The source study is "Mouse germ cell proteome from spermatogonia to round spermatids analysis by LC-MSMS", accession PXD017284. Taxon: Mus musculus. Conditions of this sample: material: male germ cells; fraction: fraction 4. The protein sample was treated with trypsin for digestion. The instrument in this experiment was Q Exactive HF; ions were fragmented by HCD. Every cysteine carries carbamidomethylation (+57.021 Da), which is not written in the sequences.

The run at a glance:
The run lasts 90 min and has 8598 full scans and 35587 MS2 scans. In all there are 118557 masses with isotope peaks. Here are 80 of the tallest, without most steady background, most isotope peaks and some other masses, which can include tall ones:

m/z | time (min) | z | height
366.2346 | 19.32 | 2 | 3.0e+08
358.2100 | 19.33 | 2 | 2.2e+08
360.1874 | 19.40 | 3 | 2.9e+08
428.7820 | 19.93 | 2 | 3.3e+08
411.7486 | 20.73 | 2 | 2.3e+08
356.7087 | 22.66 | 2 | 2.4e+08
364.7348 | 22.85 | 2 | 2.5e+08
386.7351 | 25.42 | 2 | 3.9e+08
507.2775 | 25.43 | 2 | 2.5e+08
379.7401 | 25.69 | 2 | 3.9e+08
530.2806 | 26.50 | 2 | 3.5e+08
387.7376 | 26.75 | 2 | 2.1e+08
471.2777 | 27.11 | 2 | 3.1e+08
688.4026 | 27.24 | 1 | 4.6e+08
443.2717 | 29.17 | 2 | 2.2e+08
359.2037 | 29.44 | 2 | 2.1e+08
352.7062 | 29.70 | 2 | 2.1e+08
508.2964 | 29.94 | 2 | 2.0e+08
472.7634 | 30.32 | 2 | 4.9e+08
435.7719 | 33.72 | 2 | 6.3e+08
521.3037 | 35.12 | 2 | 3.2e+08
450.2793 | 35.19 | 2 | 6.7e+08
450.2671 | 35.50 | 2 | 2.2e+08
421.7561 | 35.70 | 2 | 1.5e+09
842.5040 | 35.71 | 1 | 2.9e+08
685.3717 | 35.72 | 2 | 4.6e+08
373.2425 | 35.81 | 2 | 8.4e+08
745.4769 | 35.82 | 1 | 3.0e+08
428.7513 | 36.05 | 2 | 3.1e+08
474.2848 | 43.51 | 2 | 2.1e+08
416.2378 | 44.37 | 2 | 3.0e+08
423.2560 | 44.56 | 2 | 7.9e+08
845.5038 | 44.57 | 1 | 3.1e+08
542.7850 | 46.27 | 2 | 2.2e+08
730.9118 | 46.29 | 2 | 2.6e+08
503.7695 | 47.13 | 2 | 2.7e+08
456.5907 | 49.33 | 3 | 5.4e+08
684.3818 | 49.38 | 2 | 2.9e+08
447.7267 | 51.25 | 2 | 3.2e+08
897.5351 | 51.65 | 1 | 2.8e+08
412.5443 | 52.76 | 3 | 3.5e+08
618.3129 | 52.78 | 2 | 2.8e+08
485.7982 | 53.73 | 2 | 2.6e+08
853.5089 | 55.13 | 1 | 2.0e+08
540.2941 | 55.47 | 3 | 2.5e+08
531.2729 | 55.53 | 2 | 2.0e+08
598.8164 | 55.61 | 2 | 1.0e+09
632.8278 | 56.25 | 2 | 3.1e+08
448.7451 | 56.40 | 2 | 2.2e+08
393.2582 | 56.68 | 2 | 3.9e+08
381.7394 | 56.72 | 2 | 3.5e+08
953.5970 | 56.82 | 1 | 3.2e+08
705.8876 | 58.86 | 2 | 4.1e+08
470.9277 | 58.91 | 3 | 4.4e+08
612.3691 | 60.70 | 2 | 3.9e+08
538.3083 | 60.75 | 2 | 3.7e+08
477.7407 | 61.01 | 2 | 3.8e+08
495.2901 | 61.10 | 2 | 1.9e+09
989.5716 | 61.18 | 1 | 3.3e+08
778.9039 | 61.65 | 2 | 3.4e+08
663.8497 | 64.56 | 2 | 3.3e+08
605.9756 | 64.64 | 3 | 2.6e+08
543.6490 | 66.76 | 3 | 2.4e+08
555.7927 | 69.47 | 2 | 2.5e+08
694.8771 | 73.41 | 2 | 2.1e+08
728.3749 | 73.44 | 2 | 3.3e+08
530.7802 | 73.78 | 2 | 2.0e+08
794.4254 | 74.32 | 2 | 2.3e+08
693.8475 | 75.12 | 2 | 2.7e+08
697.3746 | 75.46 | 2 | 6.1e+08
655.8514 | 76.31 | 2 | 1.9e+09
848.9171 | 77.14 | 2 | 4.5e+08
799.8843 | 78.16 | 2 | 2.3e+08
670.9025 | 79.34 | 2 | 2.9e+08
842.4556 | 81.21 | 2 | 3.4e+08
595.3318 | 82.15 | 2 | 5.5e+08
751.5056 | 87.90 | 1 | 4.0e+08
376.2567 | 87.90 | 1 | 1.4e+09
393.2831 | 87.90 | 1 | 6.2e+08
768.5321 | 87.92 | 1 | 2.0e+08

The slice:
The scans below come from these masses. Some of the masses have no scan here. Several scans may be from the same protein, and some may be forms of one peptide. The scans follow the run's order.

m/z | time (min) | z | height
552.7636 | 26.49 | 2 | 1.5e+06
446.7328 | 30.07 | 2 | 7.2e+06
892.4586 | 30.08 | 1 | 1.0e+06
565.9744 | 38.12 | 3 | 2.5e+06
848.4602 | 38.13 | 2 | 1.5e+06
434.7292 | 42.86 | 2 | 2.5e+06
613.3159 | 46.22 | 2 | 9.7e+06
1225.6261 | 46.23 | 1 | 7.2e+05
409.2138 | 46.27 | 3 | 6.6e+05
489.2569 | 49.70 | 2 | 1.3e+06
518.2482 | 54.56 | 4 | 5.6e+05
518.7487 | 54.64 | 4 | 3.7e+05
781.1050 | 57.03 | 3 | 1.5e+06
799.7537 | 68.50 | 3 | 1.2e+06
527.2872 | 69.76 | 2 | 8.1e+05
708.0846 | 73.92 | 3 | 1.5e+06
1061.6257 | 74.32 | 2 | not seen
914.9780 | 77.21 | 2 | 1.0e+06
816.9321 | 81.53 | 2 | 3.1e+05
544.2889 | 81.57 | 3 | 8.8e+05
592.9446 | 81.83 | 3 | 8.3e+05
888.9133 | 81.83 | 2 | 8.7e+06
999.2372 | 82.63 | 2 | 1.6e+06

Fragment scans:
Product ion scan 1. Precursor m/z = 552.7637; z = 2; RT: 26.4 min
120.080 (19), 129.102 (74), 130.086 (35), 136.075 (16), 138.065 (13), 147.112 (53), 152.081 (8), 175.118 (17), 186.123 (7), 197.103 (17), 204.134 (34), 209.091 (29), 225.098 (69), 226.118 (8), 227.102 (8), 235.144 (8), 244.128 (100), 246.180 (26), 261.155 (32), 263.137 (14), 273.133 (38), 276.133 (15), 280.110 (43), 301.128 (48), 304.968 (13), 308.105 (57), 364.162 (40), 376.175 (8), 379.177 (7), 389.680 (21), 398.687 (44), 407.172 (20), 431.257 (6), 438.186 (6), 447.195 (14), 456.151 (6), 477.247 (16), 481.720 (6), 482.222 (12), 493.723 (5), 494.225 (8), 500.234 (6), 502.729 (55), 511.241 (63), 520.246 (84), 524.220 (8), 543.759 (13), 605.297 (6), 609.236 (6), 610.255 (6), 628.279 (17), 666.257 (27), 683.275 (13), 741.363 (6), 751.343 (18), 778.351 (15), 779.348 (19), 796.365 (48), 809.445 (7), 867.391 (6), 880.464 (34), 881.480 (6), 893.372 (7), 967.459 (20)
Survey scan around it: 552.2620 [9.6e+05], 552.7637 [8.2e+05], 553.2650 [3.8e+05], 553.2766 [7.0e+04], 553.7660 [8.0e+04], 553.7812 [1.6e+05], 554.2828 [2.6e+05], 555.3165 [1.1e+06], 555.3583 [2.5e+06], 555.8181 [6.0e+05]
Identified fragments:
  120.08 immonium F
  129.10 y1-H2O
  130.09 y1-NH3
  147.11 y1
  186.12 y2-H2O
  197.10 a2
  204.13 y2
  225.10 b2
  276.13 GAF internal
  364.16 y3
  477.25 y4
  543.76 prec-H2O(2+)
  605.30 y5
  628.28 b6
  741.36 b7
  967.46 y9
Possible identities:
  HSGAFQLCGK [0.99]

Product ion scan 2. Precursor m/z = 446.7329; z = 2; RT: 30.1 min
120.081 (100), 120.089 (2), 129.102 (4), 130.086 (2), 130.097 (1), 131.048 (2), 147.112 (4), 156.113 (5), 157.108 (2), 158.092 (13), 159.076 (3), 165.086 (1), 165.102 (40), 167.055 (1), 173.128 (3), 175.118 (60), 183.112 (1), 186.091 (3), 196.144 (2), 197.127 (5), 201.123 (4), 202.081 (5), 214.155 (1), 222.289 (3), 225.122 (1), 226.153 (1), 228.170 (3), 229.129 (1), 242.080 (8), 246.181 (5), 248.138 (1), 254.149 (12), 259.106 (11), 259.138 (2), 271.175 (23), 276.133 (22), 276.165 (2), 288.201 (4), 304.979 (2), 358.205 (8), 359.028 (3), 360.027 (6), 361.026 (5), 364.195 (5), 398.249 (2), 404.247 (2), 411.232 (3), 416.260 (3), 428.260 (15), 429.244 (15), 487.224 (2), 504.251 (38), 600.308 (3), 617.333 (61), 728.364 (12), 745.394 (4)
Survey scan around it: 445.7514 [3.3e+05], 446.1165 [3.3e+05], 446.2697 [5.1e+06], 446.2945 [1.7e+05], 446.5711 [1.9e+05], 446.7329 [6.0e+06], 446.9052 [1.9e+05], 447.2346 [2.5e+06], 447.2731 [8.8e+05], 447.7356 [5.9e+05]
Identified fragments:
  120.08 immonium F
  157.11 y1-H2O
  158.09 y1-NH3
  175.12 y1
  248.14 a2
  259.11 b2-NH3
  259.14 y2-NH3
  276.13 b2
  276.17 y2
  364.20 y7-H2O(2+)
  487.22 y5-NH3
  504.25 y5
  600.31 y6-NH3
  617.33 y6
  728.36 y7-NH3
  745.39 y7
Possible identities:
  FQLGGNTR [0.99]

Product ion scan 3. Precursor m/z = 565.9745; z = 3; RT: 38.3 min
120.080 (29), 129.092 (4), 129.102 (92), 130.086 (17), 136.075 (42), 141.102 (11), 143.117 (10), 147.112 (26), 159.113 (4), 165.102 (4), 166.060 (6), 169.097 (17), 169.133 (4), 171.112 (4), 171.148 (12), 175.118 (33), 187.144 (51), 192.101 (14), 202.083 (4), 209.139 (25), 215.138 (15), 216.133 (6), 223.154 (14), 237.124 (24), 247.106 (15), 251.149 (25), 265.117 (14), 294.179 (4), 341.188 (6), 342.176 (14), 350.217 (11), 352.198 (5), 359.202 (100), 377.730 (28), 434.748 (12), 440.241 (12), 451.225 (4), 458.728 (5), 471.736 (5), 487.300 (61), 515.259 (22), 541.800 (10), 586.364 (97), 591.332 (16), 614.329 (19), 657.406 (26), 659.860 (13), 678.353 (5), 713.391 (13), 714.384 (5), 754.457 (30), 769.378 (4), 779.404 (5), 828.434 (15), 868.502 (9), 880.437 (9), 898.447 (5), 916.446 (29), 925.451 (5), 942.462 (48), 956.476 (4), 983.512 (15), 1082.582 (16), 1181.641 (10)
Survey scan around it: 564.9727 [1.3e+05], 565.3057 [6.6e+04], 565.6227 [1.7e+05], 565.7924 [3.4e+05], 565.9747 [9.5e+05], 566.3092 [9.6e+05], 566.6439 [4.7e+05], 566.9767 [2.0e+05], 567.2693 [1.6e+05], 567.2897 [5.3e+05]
Identified fragments:
  136.08 immonium Y
  141.10 PA-CO internal
  143.12 AV-CO internal
  169.10 PA internal
  171.11 AV internal
  175.12 y1
  187.14 TL-CO internal
  215.14 TL internal
  223.15 LH-CO internal
  237.12 a2
  247.11 b2-H2O
  251.15 LH internal
  265.12 b2
  341.19 y3-H2O
  342.18 y3-NH3
  350.22 LHV internal
  352.20 TLH internal
  359.20 y3
  377.73 y7(2+)
  434.75 y8(2+)
  440.24 y12(3+)
  451.23 HVVD internal
  471.74 b8(2+)
  487.30 y4
  515.26 b4
  541.80 y10(2+)
  586.36 y5
  591.33 y11(2+)
  614.33 b5
  657.41 y6
  659.86 y12(2+)
  713.39 b6
  754.46 y7
  828.43 b7
  868.50 y8
  925.45 b8-NH3
  942.46 b8
  983.51 y9
  1082.58 y10
  1181.64 y11
Possible identities:
  YTLHVVDNPAVKPSR [0.99]

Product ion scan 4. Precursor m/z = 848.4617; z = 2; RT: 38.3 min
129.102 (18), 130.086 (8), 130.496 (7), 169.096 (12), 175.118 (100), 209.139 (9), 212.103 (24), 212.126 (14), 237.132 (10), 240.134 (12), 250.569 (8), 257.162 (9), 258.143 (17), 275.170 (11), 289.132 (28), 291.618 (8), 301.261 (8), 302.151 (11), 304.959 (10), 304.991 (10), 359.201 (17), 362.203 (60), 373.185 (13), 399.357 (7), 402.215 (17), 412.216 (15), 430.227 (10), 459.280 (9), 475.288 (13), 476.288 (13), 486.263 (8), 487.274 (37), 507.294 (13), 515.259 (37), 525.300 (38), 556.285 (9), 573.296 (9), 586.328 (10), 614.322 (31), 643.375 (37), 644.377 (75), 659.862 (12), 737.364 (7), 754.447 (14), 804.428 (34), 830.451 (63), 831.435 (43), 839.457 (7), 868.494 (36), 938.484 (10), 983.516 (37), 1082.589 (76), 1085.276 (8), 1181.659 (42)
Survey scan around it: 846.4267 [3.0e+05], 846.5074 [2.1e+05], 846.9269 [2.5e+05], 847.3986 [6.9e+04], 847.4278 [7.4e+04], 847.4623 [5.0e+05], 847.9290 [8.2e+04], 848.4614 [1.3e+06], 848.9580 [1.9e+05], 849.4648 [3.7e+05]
Same neutral mass as scan 3, at another charge and at about the same time. The peaks in common include that scan's y1, y3, y7, y8, y9, y10, y11 and y12(2+).
Identified fragments:
  175.12 y1
  359.20 y3
  515.26 b4
  586.33 a5
  614.32 b5
  659.86 y12(2+)
  754.45 y7
  839.46 prec-H2O(2+)
  868.49 y8
  983.52 y9
  1082.59 y10
  1181.66 y11
Possible identities:
  YTLHVVDNPAVKPSR [0.99]

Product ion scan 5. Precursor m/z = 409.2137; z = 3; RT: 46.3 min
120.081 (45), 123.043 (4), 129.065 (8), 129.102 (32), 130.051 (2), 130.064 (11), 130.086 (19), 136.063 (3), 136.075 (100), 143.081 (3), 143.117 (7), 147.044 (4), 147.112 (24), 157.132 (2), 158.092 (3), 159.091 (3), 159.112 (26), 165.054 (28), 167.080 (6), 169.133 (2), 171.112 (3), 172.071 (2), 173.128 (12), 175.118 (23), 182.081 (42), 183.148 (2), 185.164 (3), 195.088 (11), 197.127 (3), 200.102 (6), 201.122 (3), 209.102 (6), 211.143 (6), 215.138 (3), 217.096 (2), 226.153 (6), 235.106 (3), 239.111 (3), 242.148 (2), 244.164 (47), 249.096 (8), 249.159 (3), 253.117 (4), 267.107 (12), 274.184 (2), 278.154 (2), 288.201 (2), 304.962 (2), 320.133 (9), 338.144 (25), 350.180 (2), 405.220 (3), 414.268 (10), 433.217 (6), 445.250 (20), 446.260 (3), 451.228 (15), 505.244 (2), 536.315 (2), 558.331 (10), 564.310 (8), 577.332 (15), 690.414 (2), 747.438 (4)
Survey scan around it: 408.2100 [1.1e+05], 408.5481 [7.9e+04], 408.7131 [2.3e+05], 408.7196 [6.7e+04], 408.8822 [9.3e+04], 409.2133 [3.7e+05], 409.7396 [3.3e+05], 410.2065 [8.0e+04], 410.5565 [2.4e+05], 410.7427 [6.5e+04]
Identified fragments:
  136.08 immonium Y
  143.08 b2
  158.09 y1-NH3
  175.12 y1
  274.18 y2
  445.25 y4
  505.24 b5
  558.33 y5
Possible identities:
  AAAQYYLGNVR [0.95]

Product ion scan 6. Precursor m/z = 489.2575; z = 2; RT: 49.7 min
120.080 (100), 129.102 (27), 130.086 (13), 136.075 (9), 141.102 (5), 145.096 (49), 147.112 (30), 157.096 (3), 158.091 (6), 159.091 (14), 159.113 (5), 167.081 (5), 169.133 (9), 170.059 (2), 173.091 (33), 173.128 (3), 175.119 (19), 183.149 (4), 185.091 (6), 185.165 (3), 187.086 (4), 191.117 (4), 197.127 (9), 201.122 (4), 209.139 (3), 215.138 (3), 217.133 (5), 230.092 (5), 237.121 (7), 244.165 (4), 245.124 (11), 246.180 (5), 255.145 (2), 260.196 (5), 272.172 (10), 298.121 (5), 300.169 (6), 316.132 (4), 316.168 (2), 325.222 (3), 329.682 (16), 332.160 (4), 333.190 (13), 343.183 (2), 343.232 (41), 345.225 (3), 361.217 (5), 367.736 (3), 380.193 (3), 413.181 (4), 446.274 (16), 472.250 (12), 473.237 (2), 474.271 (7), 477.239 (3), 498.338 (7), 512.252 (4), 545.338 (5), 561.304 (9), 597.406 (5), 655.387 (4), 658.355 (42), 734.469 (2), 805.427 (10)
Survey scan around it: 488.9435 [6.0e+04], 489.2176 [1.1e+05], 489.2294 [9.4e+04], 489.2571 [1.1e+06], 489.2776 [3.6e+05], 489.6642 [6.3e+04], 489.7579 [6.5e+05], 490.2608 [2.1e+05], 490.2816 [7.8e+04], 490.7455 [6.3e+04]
Identified fragments:
  120.08 immonium F
  129.10 y1-H2O
  130.09 y1-NH3
  145.10 a2
  147.11 y1
  157.10 PS-CO internal
  167.08 PS-H2O internal
  169.13 PV-CO internal
  173.09 b2
  185.09 PS internal
  197.13 PV internal
  246.18 y2
  298.12 PSM-H2O internal
  316.13 PSM internal
  325.22 y3-H2O
  329.68 y6(2+)
  332.16 FPS internal
  343.23 y3
  413.18 PSMP internal
  474.27 y4
  512.25 PSMPV internal
  561.30 y5
  658.36 y6
  805.43 y7
Possible identities:
  TAFPSMPVK [0.99]

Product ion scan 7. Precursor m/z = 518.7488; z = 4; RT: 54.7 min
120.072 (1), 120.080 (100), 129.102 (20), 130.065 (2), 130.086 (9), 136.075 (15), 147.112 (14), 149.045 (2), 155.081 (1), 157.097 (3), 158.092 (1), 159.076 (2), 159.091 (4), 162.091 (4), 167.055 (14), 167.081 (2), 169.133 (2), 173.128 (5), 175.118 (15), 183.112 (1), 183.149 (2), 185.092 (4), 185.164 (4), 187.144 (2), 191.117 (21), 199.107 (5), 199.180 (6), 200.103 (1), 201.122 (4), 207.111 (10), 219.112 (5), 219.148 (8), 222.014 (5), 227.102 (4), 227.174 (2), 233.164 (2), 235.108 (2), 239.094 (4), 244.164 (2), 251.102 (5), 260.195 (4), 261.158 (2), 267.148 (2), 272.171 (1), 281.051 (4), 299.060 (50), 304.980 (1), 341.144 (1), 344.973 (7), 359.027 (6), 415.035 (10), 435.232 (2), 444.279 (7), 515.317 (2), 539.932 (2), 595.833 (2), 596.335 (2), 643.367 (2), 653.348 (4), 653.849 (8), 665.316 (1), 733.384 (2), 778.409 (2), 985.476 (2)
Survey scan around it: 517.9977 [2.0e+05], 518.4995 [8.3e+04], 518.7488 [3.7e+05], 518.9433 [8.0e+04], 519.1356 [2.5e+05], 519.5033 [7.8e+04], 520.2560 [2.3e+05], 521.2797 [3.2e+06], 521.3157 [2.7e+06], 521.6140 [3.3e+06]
Identified fragments:
  120.08 immonium F
  129.10 y1-H2O
  130.09 y1-NH3
  136.08 immonium Y
  147.11 y1
  157.10 SP-CO internal
  167.08 SP-H2O internal
  173.13 SL-CO internal
  183.11 SL-H2O internal
  185.09 SP internal
  191.12 a2
  199.11 PE-CO internal
  201.12 SL internal
  207.11 FS-CO internal
  219.11 b2
  227.10 PE internal
  235.11 FS internal
  260.20 y2
  341.14 PEN internal
  444.28 y4
  515.32 y5
  733.38 y7
  985.48 y9
Possible identities:
  AFFSPENYKDHSMAPSLK at M+3 [0.90]

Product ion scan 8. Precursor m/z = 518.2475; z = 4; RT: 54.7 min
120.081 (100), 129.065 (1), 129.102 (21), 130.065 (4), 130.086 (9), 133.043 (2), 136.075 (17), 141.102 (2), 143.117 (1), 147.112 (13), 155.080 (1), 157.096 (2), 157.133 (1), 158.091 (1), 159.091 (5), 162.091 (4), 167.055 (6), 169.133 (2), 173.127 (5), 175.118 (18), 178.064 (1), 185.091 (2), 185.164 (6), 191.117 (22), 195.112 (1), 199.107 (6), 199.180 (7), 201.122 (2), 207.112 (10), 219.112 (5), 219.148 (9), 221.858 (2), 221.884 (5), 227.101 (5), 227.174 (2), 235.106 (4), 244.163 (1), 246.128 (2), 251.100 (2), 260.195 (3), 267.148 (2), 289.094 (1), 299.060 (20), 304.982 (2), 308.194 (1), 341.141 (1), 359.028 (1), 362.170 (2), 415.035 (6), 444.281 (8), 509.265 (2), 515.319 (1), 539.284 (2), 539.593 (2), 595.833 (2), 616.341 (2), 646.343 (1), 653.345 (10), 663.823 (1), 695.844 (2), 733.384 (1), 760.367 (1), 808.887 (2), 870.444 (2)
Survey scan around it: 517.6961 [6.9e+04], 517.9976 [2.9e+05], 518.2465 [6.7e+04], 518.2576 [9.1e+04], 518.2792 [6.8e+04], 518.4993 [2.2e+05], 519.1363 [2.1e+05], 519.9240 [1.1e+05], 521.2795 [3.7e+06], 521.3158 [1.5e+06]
Identified fragments:
  120.08 immonium F
  129.10 y1-H2O
  130.09 y1-NH3
  136.08 immonium Y
  147.11 y1
  157.10 SP-CO internal
  173.13 SL-CO internal
  185.09 SP internal
  191.12 a2
  199.11 PE-CO internal
  201.12 SL internal
  207.11 FS-CO internal
  219.11 b2
  227.10 PE internal
  235.11 FS internal
  260.20 y2
  444.28 y4
  515.32 y5
  539.59 y14(3+)
  695.84 y12(2+)
  733.38 y7
  760.37 y13(2+)
  808.89 y14(2+)
  870.44 y8
Possible identities:
  AFFSPENYKDHSMAPSLK at M+1 [0.99]

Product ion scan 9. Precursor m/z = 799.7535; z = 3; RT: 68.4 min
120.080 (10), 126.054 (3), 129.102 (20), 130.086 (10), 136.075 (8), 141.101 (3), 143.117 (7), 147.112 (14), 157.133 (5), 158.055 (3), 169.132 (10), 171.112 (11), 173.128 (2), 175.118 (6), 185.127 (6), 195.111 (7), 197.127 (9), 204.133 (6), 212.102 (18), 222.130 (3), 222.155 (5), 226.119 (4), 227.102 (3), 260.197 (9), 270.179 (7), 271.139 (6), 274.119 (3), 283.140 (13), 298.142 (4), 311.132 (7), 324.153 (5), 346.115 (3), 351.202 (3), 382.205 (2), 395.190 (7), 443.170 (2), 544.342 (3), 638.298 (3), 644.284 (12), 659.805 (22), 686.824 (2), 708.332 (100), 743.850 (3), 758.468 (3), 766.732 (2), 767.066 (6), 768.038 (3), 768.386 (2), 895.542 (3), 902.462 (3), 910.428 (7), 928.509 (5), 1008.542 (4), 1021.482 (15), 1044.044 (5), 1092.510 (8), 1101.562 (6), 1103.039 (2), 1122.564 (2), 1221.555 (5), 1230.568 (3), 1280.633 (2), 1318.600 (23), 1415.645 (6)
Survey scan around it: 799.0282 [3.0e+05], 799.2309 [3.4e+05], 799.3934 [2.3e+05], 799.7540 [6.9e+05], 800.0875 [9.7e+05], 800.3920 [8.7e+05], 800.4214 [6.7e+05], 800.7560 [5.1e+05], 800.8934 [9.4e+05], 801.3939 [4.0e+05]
Identified fragments:
  120.08 immonium F
  129.10 y1-H2O
  130.09 y1-NH3
  147.11 y1
  169.13 a2
  197.13 b2
  260.20 y2
  382.21 b4
  544.34 y5
  638.30 b6-NH3
  758.47 y7
  766.73 y20(3+)
  767.07 y20(3+) iso1
  895.54 y8
  928.51 y16(2+)
  1008.54 y17(2+)
  1044.04 y18(2+)
  1122.56 y10-NH3
Possible identities:
  VPNACLFTINKEDHTLGNIIK [0.90]

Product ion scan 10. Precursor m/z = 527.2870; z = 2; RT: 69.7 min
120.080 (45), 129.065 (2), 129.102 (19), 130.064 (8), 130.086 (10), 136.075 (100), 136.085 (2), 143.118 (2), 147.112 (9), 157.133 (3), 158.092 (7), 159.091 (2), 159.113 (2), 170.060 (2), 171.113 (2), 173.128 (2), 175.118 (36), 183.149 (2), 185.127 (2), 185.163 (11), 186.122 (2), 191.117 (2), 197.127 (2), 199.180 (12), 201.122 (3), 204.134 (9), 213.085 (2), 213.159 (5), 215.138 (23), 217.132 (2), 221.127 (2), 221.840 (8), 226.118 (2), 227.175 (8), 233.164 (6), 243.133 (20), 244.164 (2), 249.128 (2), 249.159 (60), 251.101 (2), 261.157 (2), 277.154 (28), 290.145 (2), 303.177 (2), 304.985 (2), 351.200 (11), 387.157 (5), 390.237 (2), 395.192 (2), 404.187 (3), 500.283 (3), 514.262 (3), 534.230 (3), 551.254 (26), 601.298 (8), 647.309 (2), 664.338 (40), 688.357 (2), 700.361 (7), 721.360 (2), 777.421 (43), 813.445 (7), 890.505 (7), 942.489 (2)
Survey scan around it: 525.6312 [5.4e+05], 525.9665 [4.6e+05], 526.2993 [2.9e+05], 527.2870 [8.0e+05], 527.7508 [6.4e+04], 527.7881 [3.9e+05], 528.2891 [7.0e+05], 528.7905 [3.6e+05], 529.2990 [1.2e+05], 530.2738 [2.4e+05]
Identified fragments:
  120.08 immonium F
  136.08 immonium Y
  158.09 y1-NH3
  175.12 y1
  199.18 LI-CO internal
  227.18 LI internal
  233.16 LF-CO internal
  249.16 a2
  261.16 LF internal
  277.15 b2
  290.15 y2
  387.16 y3-NH3
  390.24 b3
  404.19 y3
  534.23 y4-NH3
  551.25 y4
  647.31 y5-NH3
  664.34 y5
  777.42 y6
  890.51 y7
Possible identities:
  YLILFNDR [0.99]

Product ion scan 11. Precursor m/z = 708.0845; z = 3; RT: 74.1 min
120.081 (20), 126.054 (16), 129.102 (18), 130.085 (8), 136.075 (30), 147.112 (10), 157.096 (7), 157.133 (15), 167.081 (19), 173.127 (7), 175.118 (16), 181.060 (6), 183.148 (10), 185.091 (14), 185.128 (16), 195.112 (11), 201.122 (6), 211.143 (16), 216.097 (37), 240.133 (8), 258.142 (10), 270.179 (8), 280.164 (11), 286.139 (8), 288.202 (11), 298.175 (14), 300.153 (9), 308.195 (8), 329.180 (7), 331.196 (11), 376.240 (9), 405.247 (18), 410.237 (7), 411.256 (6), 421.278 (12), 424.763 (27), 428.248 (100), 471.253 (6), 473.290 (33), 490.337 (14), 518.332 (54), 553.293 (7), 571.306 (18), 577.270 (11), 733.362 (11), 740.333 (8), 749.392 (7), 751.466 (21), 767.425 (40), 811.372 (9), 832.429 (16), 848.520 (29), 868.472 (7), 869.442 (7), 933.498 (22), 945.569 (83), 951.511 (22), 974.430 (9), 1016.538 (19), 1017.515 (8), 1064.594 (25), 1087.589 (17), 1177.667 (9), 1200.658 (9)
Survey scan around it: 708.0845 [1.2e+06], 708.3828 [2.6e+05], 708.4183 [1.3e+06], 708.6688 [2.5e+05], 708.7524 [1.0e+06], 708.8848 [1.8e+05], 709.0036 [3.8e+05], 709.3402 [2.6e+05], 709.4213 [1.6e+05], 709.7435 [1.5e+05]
Identified fragments:
  129.10 y1-H2O
  130.09 y1-NH3
  147.11 y1
  157.10 y3-H2O(2+)
  157.13 a2
  167.08 PS-H2O internal
  173.13 SI-CO internal
  183.15 LP-CO internal
  185.09 PS internal
  185.13 b2
  195.11 PP internal
  201.12 SI internal
  211.14 LP internal
  240.13 EK-H2O internal
  258.14 EK internal
  280.16 PSI-H2O internal
  298.18 PSI internal
  308.20 LPP internal
  331.20 y3
  376.24 y7(2+)
  405.25 LPPP internal
  410.24 y4-H2O
  411.26 PSIL internal
  421.28 ILPP internal
  424.76 y8(2+)
  428.25 y4
  473.29 y9(2+)
  518.33 PPPLI internal
  553.29 b5-H2O
  571.31 b5
  751.47 y7
  767.43 b7
  848.52 y8
  933.50 b9-H2O
  945.57 y9
  951.51 b9
  1064.59 b10
  1177.67 b11
Possible identities:
  ALEKEPVPSILPPPLIPPSK [0.99]

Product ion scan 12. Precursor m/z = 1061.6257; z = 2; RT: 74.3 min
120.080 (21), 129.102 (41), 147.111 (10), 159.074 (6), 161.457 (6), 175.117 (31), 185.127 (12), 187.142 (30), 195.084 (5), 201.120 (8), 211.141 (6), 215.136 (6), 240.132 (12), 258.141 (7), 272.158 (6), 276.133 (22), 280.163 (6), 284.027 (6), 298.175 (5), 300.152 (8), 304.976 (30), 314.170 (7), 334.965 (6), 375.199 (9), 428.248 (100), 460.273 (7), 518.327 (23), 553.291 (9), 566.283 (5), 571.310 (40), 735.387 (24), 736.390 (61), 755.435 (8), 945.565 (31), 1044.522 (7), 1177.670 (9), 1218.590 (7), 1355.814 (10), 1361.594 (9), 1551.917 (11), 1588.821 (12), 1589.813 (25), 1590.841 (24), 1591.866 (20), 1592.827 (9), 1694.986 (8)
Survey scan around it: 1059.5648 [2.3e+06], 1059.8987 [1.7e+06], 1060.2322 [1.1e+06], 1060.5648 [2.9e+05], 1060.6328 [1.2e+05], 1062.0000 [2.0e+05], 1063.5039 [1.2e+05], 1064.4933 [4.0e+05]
Same neutral mass as scan 11, at another charge and at about the same time. Recurring here: that scan's b2, b5, b11, y1, y4 and y9.
Identified fragments:
  129.10 y1-H2O
  147.11 y1
  185.13 b2
  280.16 PSI-H2O internal
  298.18 PSI internal
  314.17 b3
  428.25 y4
  518.33 PPPLI internal
  553.29 b5-H2O
  571.31 b5
  945.57 y9
  1177.67 b11
  1355.81 y13
  1551.92 y15
  1694.99 b16
Possible identities:
  ALEKEPVPSILPPPLIPPSK [0.90]

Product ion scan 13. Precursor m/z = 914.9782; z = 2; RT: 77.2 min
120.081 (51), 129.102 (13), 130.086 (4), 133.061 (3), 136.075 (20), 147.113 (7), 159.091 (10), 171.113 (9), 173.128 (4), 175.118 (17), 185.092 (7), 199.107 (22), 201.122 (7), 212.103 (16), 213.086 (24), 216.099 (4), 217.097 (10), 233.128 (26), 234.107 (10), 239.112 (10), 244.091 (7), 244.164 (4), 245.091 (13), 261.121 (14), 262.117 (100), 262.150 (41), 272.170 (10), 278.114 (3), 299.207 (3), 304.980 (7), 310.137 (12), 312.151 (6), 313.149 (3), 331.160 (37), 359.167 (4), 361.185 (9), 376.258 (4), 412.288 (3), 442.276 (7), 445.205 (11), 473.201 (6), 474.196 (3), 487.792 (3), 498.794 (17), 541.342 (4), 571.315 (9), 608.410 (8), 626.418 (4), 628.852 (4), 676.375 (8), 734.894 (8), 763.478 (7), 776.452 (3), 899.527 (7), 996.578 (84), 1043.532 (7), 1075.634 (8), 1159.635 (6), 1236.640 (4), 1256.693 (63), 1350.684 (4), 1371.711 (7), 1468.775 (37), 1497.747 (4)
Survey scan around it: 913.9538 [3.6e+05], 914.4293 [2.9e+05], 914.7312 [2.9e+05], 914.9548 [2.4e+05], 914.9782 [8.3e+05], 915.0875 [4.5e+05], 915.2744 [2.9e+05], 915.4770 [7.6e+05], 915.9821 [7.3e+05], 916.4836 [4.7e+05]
Identified fragments:
  120.08 immonium F
  136.08 immonium Y
  171.11 GL internal
  175.12 y1
  185.09 PD-CO internal
  213.09 PD internal
  233.13 PY-CO internal
  245.09 b2-NH3
  261.12 PY internal
  262.12 b2
  272.17 y2
  310.14 PDP internal
  361.19 b3
  442.28 y4
  473.20 PDPY internal
  498.79 y10(2+)
  541.34 y5
  571.32 y11-H2O(2+)
  628.85 y12(2+)
  734.89 y14(2+)
  899.53 y9
  996.58 y10
  1159.64 y11
  1256.69 y12
  1371.71 y13
  1468.78 y14
Possible identities:
  FNVPDPYPGSTLVGLPR [0.99]

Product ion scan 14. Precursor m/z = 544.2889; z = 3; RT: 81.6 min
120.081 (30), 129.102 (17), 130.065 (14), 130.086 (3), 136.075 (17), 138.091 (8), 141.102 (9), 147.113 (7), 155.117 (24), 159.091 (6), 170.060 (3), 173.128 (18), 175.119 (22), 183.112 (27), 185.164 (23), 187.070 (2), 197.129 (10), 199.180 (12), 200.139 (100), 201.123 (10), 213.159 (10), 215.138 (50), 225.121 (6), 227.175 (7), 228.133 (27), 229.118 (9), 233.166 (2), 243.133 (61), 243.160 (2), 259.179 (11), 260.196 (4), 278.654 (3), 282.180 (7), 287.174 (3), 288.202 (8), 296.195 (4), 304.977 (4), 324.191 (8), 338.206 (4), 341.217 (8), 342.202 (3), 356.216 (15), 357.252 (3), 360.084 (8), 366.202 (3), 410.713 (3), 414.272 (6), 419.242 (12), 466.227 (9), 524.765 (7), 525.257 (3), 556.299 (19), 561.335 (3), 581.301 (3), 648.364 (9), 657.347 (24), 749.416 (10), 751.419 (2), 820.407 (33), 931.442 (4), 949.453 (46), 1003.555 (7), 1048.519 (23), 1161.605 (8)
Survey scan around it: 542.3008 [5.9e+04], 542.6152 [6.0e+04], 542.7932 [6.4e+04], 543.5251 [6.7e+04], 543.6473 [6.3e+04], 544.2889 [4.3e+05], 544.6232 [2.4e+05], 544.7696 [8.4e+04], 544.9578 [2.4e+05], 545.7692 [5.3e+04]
Identified fragments:
  136.08 immonium Y
  175.12 y1
  185.16 LV-CO internal
  199.18 LL-CO internal
  200.14 a2
  201.12 VE-CO internal
  213.16 LV internal
  215.14 LE-CO internal
  225.12 LE-H2O internal
  227.18 LL internal
  228.13 b2
  229.12 VE internal
  243.13 LE internal
  278.65 y4(2+)
  288.20 y2
  324.19 b3-NH3
  338.21 LLE-H2O internal
  341.22 b3
  342.20 ELV internal
  356.22 LLE internal
  410.71 y6(2+)
  419.24 y3
  466.23 y7-H2O(2+)
  524.77 y8(2+)
  556.30 y4
  581.30 y9(2+)
  657.35 y5
  820.41 y6
  931.44 y7-H2O
  949.45 y7
  1048.52 y8
  1161.61 y9
Possible identities:
  NLLELVEYTHMLR [0.99]

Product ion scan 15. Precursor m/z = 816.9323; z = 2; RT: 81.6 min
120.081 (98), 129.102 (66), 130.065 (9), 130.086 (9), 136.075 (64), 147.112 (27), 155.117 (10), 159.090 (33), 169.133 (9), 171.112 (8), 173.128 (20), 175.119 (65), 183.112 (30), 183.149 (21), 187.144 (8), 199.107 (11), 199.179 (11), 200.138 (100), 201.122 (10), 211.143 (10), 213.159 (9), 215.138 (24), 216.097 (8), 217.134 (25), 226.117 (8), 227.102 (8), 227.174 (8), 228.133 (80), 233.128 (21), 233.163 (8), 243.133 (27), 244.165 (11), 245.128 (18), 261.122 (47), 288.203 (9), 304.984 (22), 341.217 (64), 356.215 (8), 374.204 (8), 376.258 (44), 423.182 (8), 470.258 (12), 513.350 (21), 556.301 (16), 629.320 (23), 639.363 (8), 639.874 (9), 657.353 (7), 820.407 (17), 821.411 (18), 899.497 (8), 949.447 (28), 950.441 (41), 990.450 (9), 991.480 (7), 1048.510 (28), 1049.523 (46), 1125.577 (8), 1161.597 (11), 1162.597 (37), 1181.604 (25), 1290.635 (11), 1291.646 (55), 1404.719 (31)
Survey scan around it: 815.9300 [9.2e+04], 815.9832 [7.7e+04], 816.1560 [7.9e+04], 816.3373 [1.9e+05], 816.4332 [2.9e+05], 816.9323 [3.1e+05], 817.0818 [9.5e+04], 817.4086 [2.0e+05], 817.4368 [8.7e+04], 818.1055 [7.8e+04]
Identified fragments:
  136.08 immonium Y
  175.12 y1
  200.14 a2
  228.13 b2
  288.20 y2
  341.22 b3
  356.22 LLE internal
  470.26 b4
  556.30 y4
  657.35 y5
  820.41 y6
  821.41 y6 iso1
  949.45 y7
  1048.51 y8
  1049.52 y8 iso1
  1161.60 y9
  1162.60 y9 iso1
  1290.64 y10
  1291.65 y10 iso1
Possible identities:
  NLLELVEYTHMLR at M+2 [0.99]

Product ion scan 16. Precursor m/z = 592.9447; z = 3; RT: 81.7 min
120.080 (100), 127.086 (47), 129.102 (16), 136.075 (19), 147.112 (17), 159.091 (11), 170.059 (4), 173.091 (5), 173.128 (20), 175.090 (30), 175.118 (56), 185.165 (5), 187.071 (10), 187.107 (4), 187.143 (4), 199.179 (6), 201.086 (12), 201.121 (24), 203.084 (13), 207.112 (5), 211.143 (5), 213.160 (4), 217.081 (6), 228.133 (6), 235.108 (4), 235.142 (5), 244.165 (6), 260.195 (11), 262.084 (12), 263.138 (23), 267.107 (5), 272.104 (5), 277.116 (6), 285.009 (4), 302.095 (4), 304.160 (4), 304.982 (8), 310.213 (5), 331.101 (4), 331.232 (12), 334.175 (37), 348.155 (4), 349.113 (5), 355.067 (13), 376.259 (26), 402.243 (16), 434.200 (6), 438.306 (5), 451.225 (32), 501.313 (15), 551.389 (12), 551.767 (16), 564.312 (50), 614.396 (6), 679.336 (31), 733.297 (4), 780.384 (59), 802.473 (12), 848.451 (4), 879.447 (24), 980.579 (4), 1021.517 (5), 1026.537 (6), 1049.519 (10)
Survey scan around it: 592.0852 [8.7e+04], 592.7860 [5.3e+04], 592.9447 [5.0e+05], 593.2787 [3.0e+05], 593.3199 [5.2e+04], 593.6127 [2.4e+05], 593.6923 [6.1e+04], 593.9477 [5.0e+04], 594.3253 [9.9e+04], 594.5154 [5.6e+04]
Identified fragments:
  120.08 immonium F
  173.13 SI-CO internal
  175.09 a2
  175.12 y1
  201.12 SI internal
  203.08 b2
  207.11 SF-CO internal
  217.08 TD internal
  235.11 SF internal
  262.08 M[+15.9949]N internal
  272.10 b3-H2O
  277.12 FE internal
  304.16 y2
  334.18 SFV internal
  348.16 SIM[+15.9949] internal
  349.11 M[+15.9949]NS internal
  434.20 y3-NH3
  451.23 y3
  564.31 y4
  679.34 y5
  733.30 b7-H2O
  780.38 y6
  879.45 y7
Possible identities:
  AMSIM[+15.9949]NSFVTDIFER [0.99]
Likely co-fragmented peptide: KPLVIIAEDVDGEALSTLVLNR, charge 4, m/z 592.08; its peaks: y3 402.24, b4 438.31, y4 501.31, b5 551.39, y5 614.40, y7 802.47

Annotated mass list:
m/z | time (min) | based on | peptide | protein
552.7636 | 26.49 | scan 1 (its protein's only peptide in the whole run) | HSGAFQLCGK | Ubr1 (rests on one peptide)
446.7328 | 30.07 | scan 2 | FQLGGNTR | Bles03
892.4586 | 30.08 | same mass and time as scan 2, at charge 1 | FQLGGNTR | Bles03
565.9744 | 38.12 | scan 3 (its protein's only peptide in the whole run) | YTLHVVDNPAVKPSR | Mettl13 (rests on one peptide)
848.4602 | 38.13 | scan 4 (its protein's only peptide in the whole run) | YTLHVVDNPAVKPSR | Mettl13 (rests on one peptide)
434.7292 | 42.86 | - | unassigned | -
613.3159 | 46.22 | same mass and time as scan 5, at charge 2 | AAAQYYLGNVR | Ttc4
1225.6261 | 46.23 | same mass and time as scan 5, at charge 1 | AAAQYYLGNVR | Ttc4
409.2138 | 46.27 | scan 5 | AAAQYYLGNVR | Ttc4
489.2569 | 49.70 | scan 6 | TAFPSMPVK | Ice2
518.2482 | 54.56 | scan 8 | AFFSPENYKDHSMAPSLK at M+1 | Ice2
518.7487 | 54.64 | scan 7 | AFFSPENYKDHSMAPSLK at M+3 | Ice2
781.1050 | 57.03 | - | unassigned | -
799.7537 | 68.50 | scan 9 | VPNACLFTINKEDHTLGNIIK | Polr2j
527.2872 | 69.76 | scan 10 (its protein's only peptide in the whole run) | YLILFNDR | Fgd1 (rests on one peptide)
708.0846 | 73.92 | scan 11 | ALEKEPVPSILPPPLIPPSK | Eps15l1
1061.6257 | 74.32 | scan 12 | ALEKEPVPSILPPPLIPPSK | Eps15l1
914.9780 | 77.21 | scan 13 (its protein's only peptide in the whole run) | FNVPDPYPGSTLVGLPR | Gpatch1 (rests on one peptide)
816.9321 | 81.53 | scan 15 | NLLELVEYTHMLR at M+2 | Atp6v0a2
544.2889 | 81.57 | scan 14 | NLLELVEYTHMLR | Atp6v0a2
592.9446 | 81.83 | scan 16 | AMSIM[+15.9949]NSFVTDIFER | H2bc1
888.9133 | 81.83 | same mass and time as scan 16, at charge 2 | AMSIM[+15.9949]NSFVTDIFER | H2bc1
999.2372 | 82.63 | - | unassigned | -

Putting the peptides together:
- Scans 6, 7 and 8: 2 peptides of Little elongation complex subunit 2 (Ice2, Q3UZ18). These scans cover residues 24-41 and 226-234 of its 988 residues.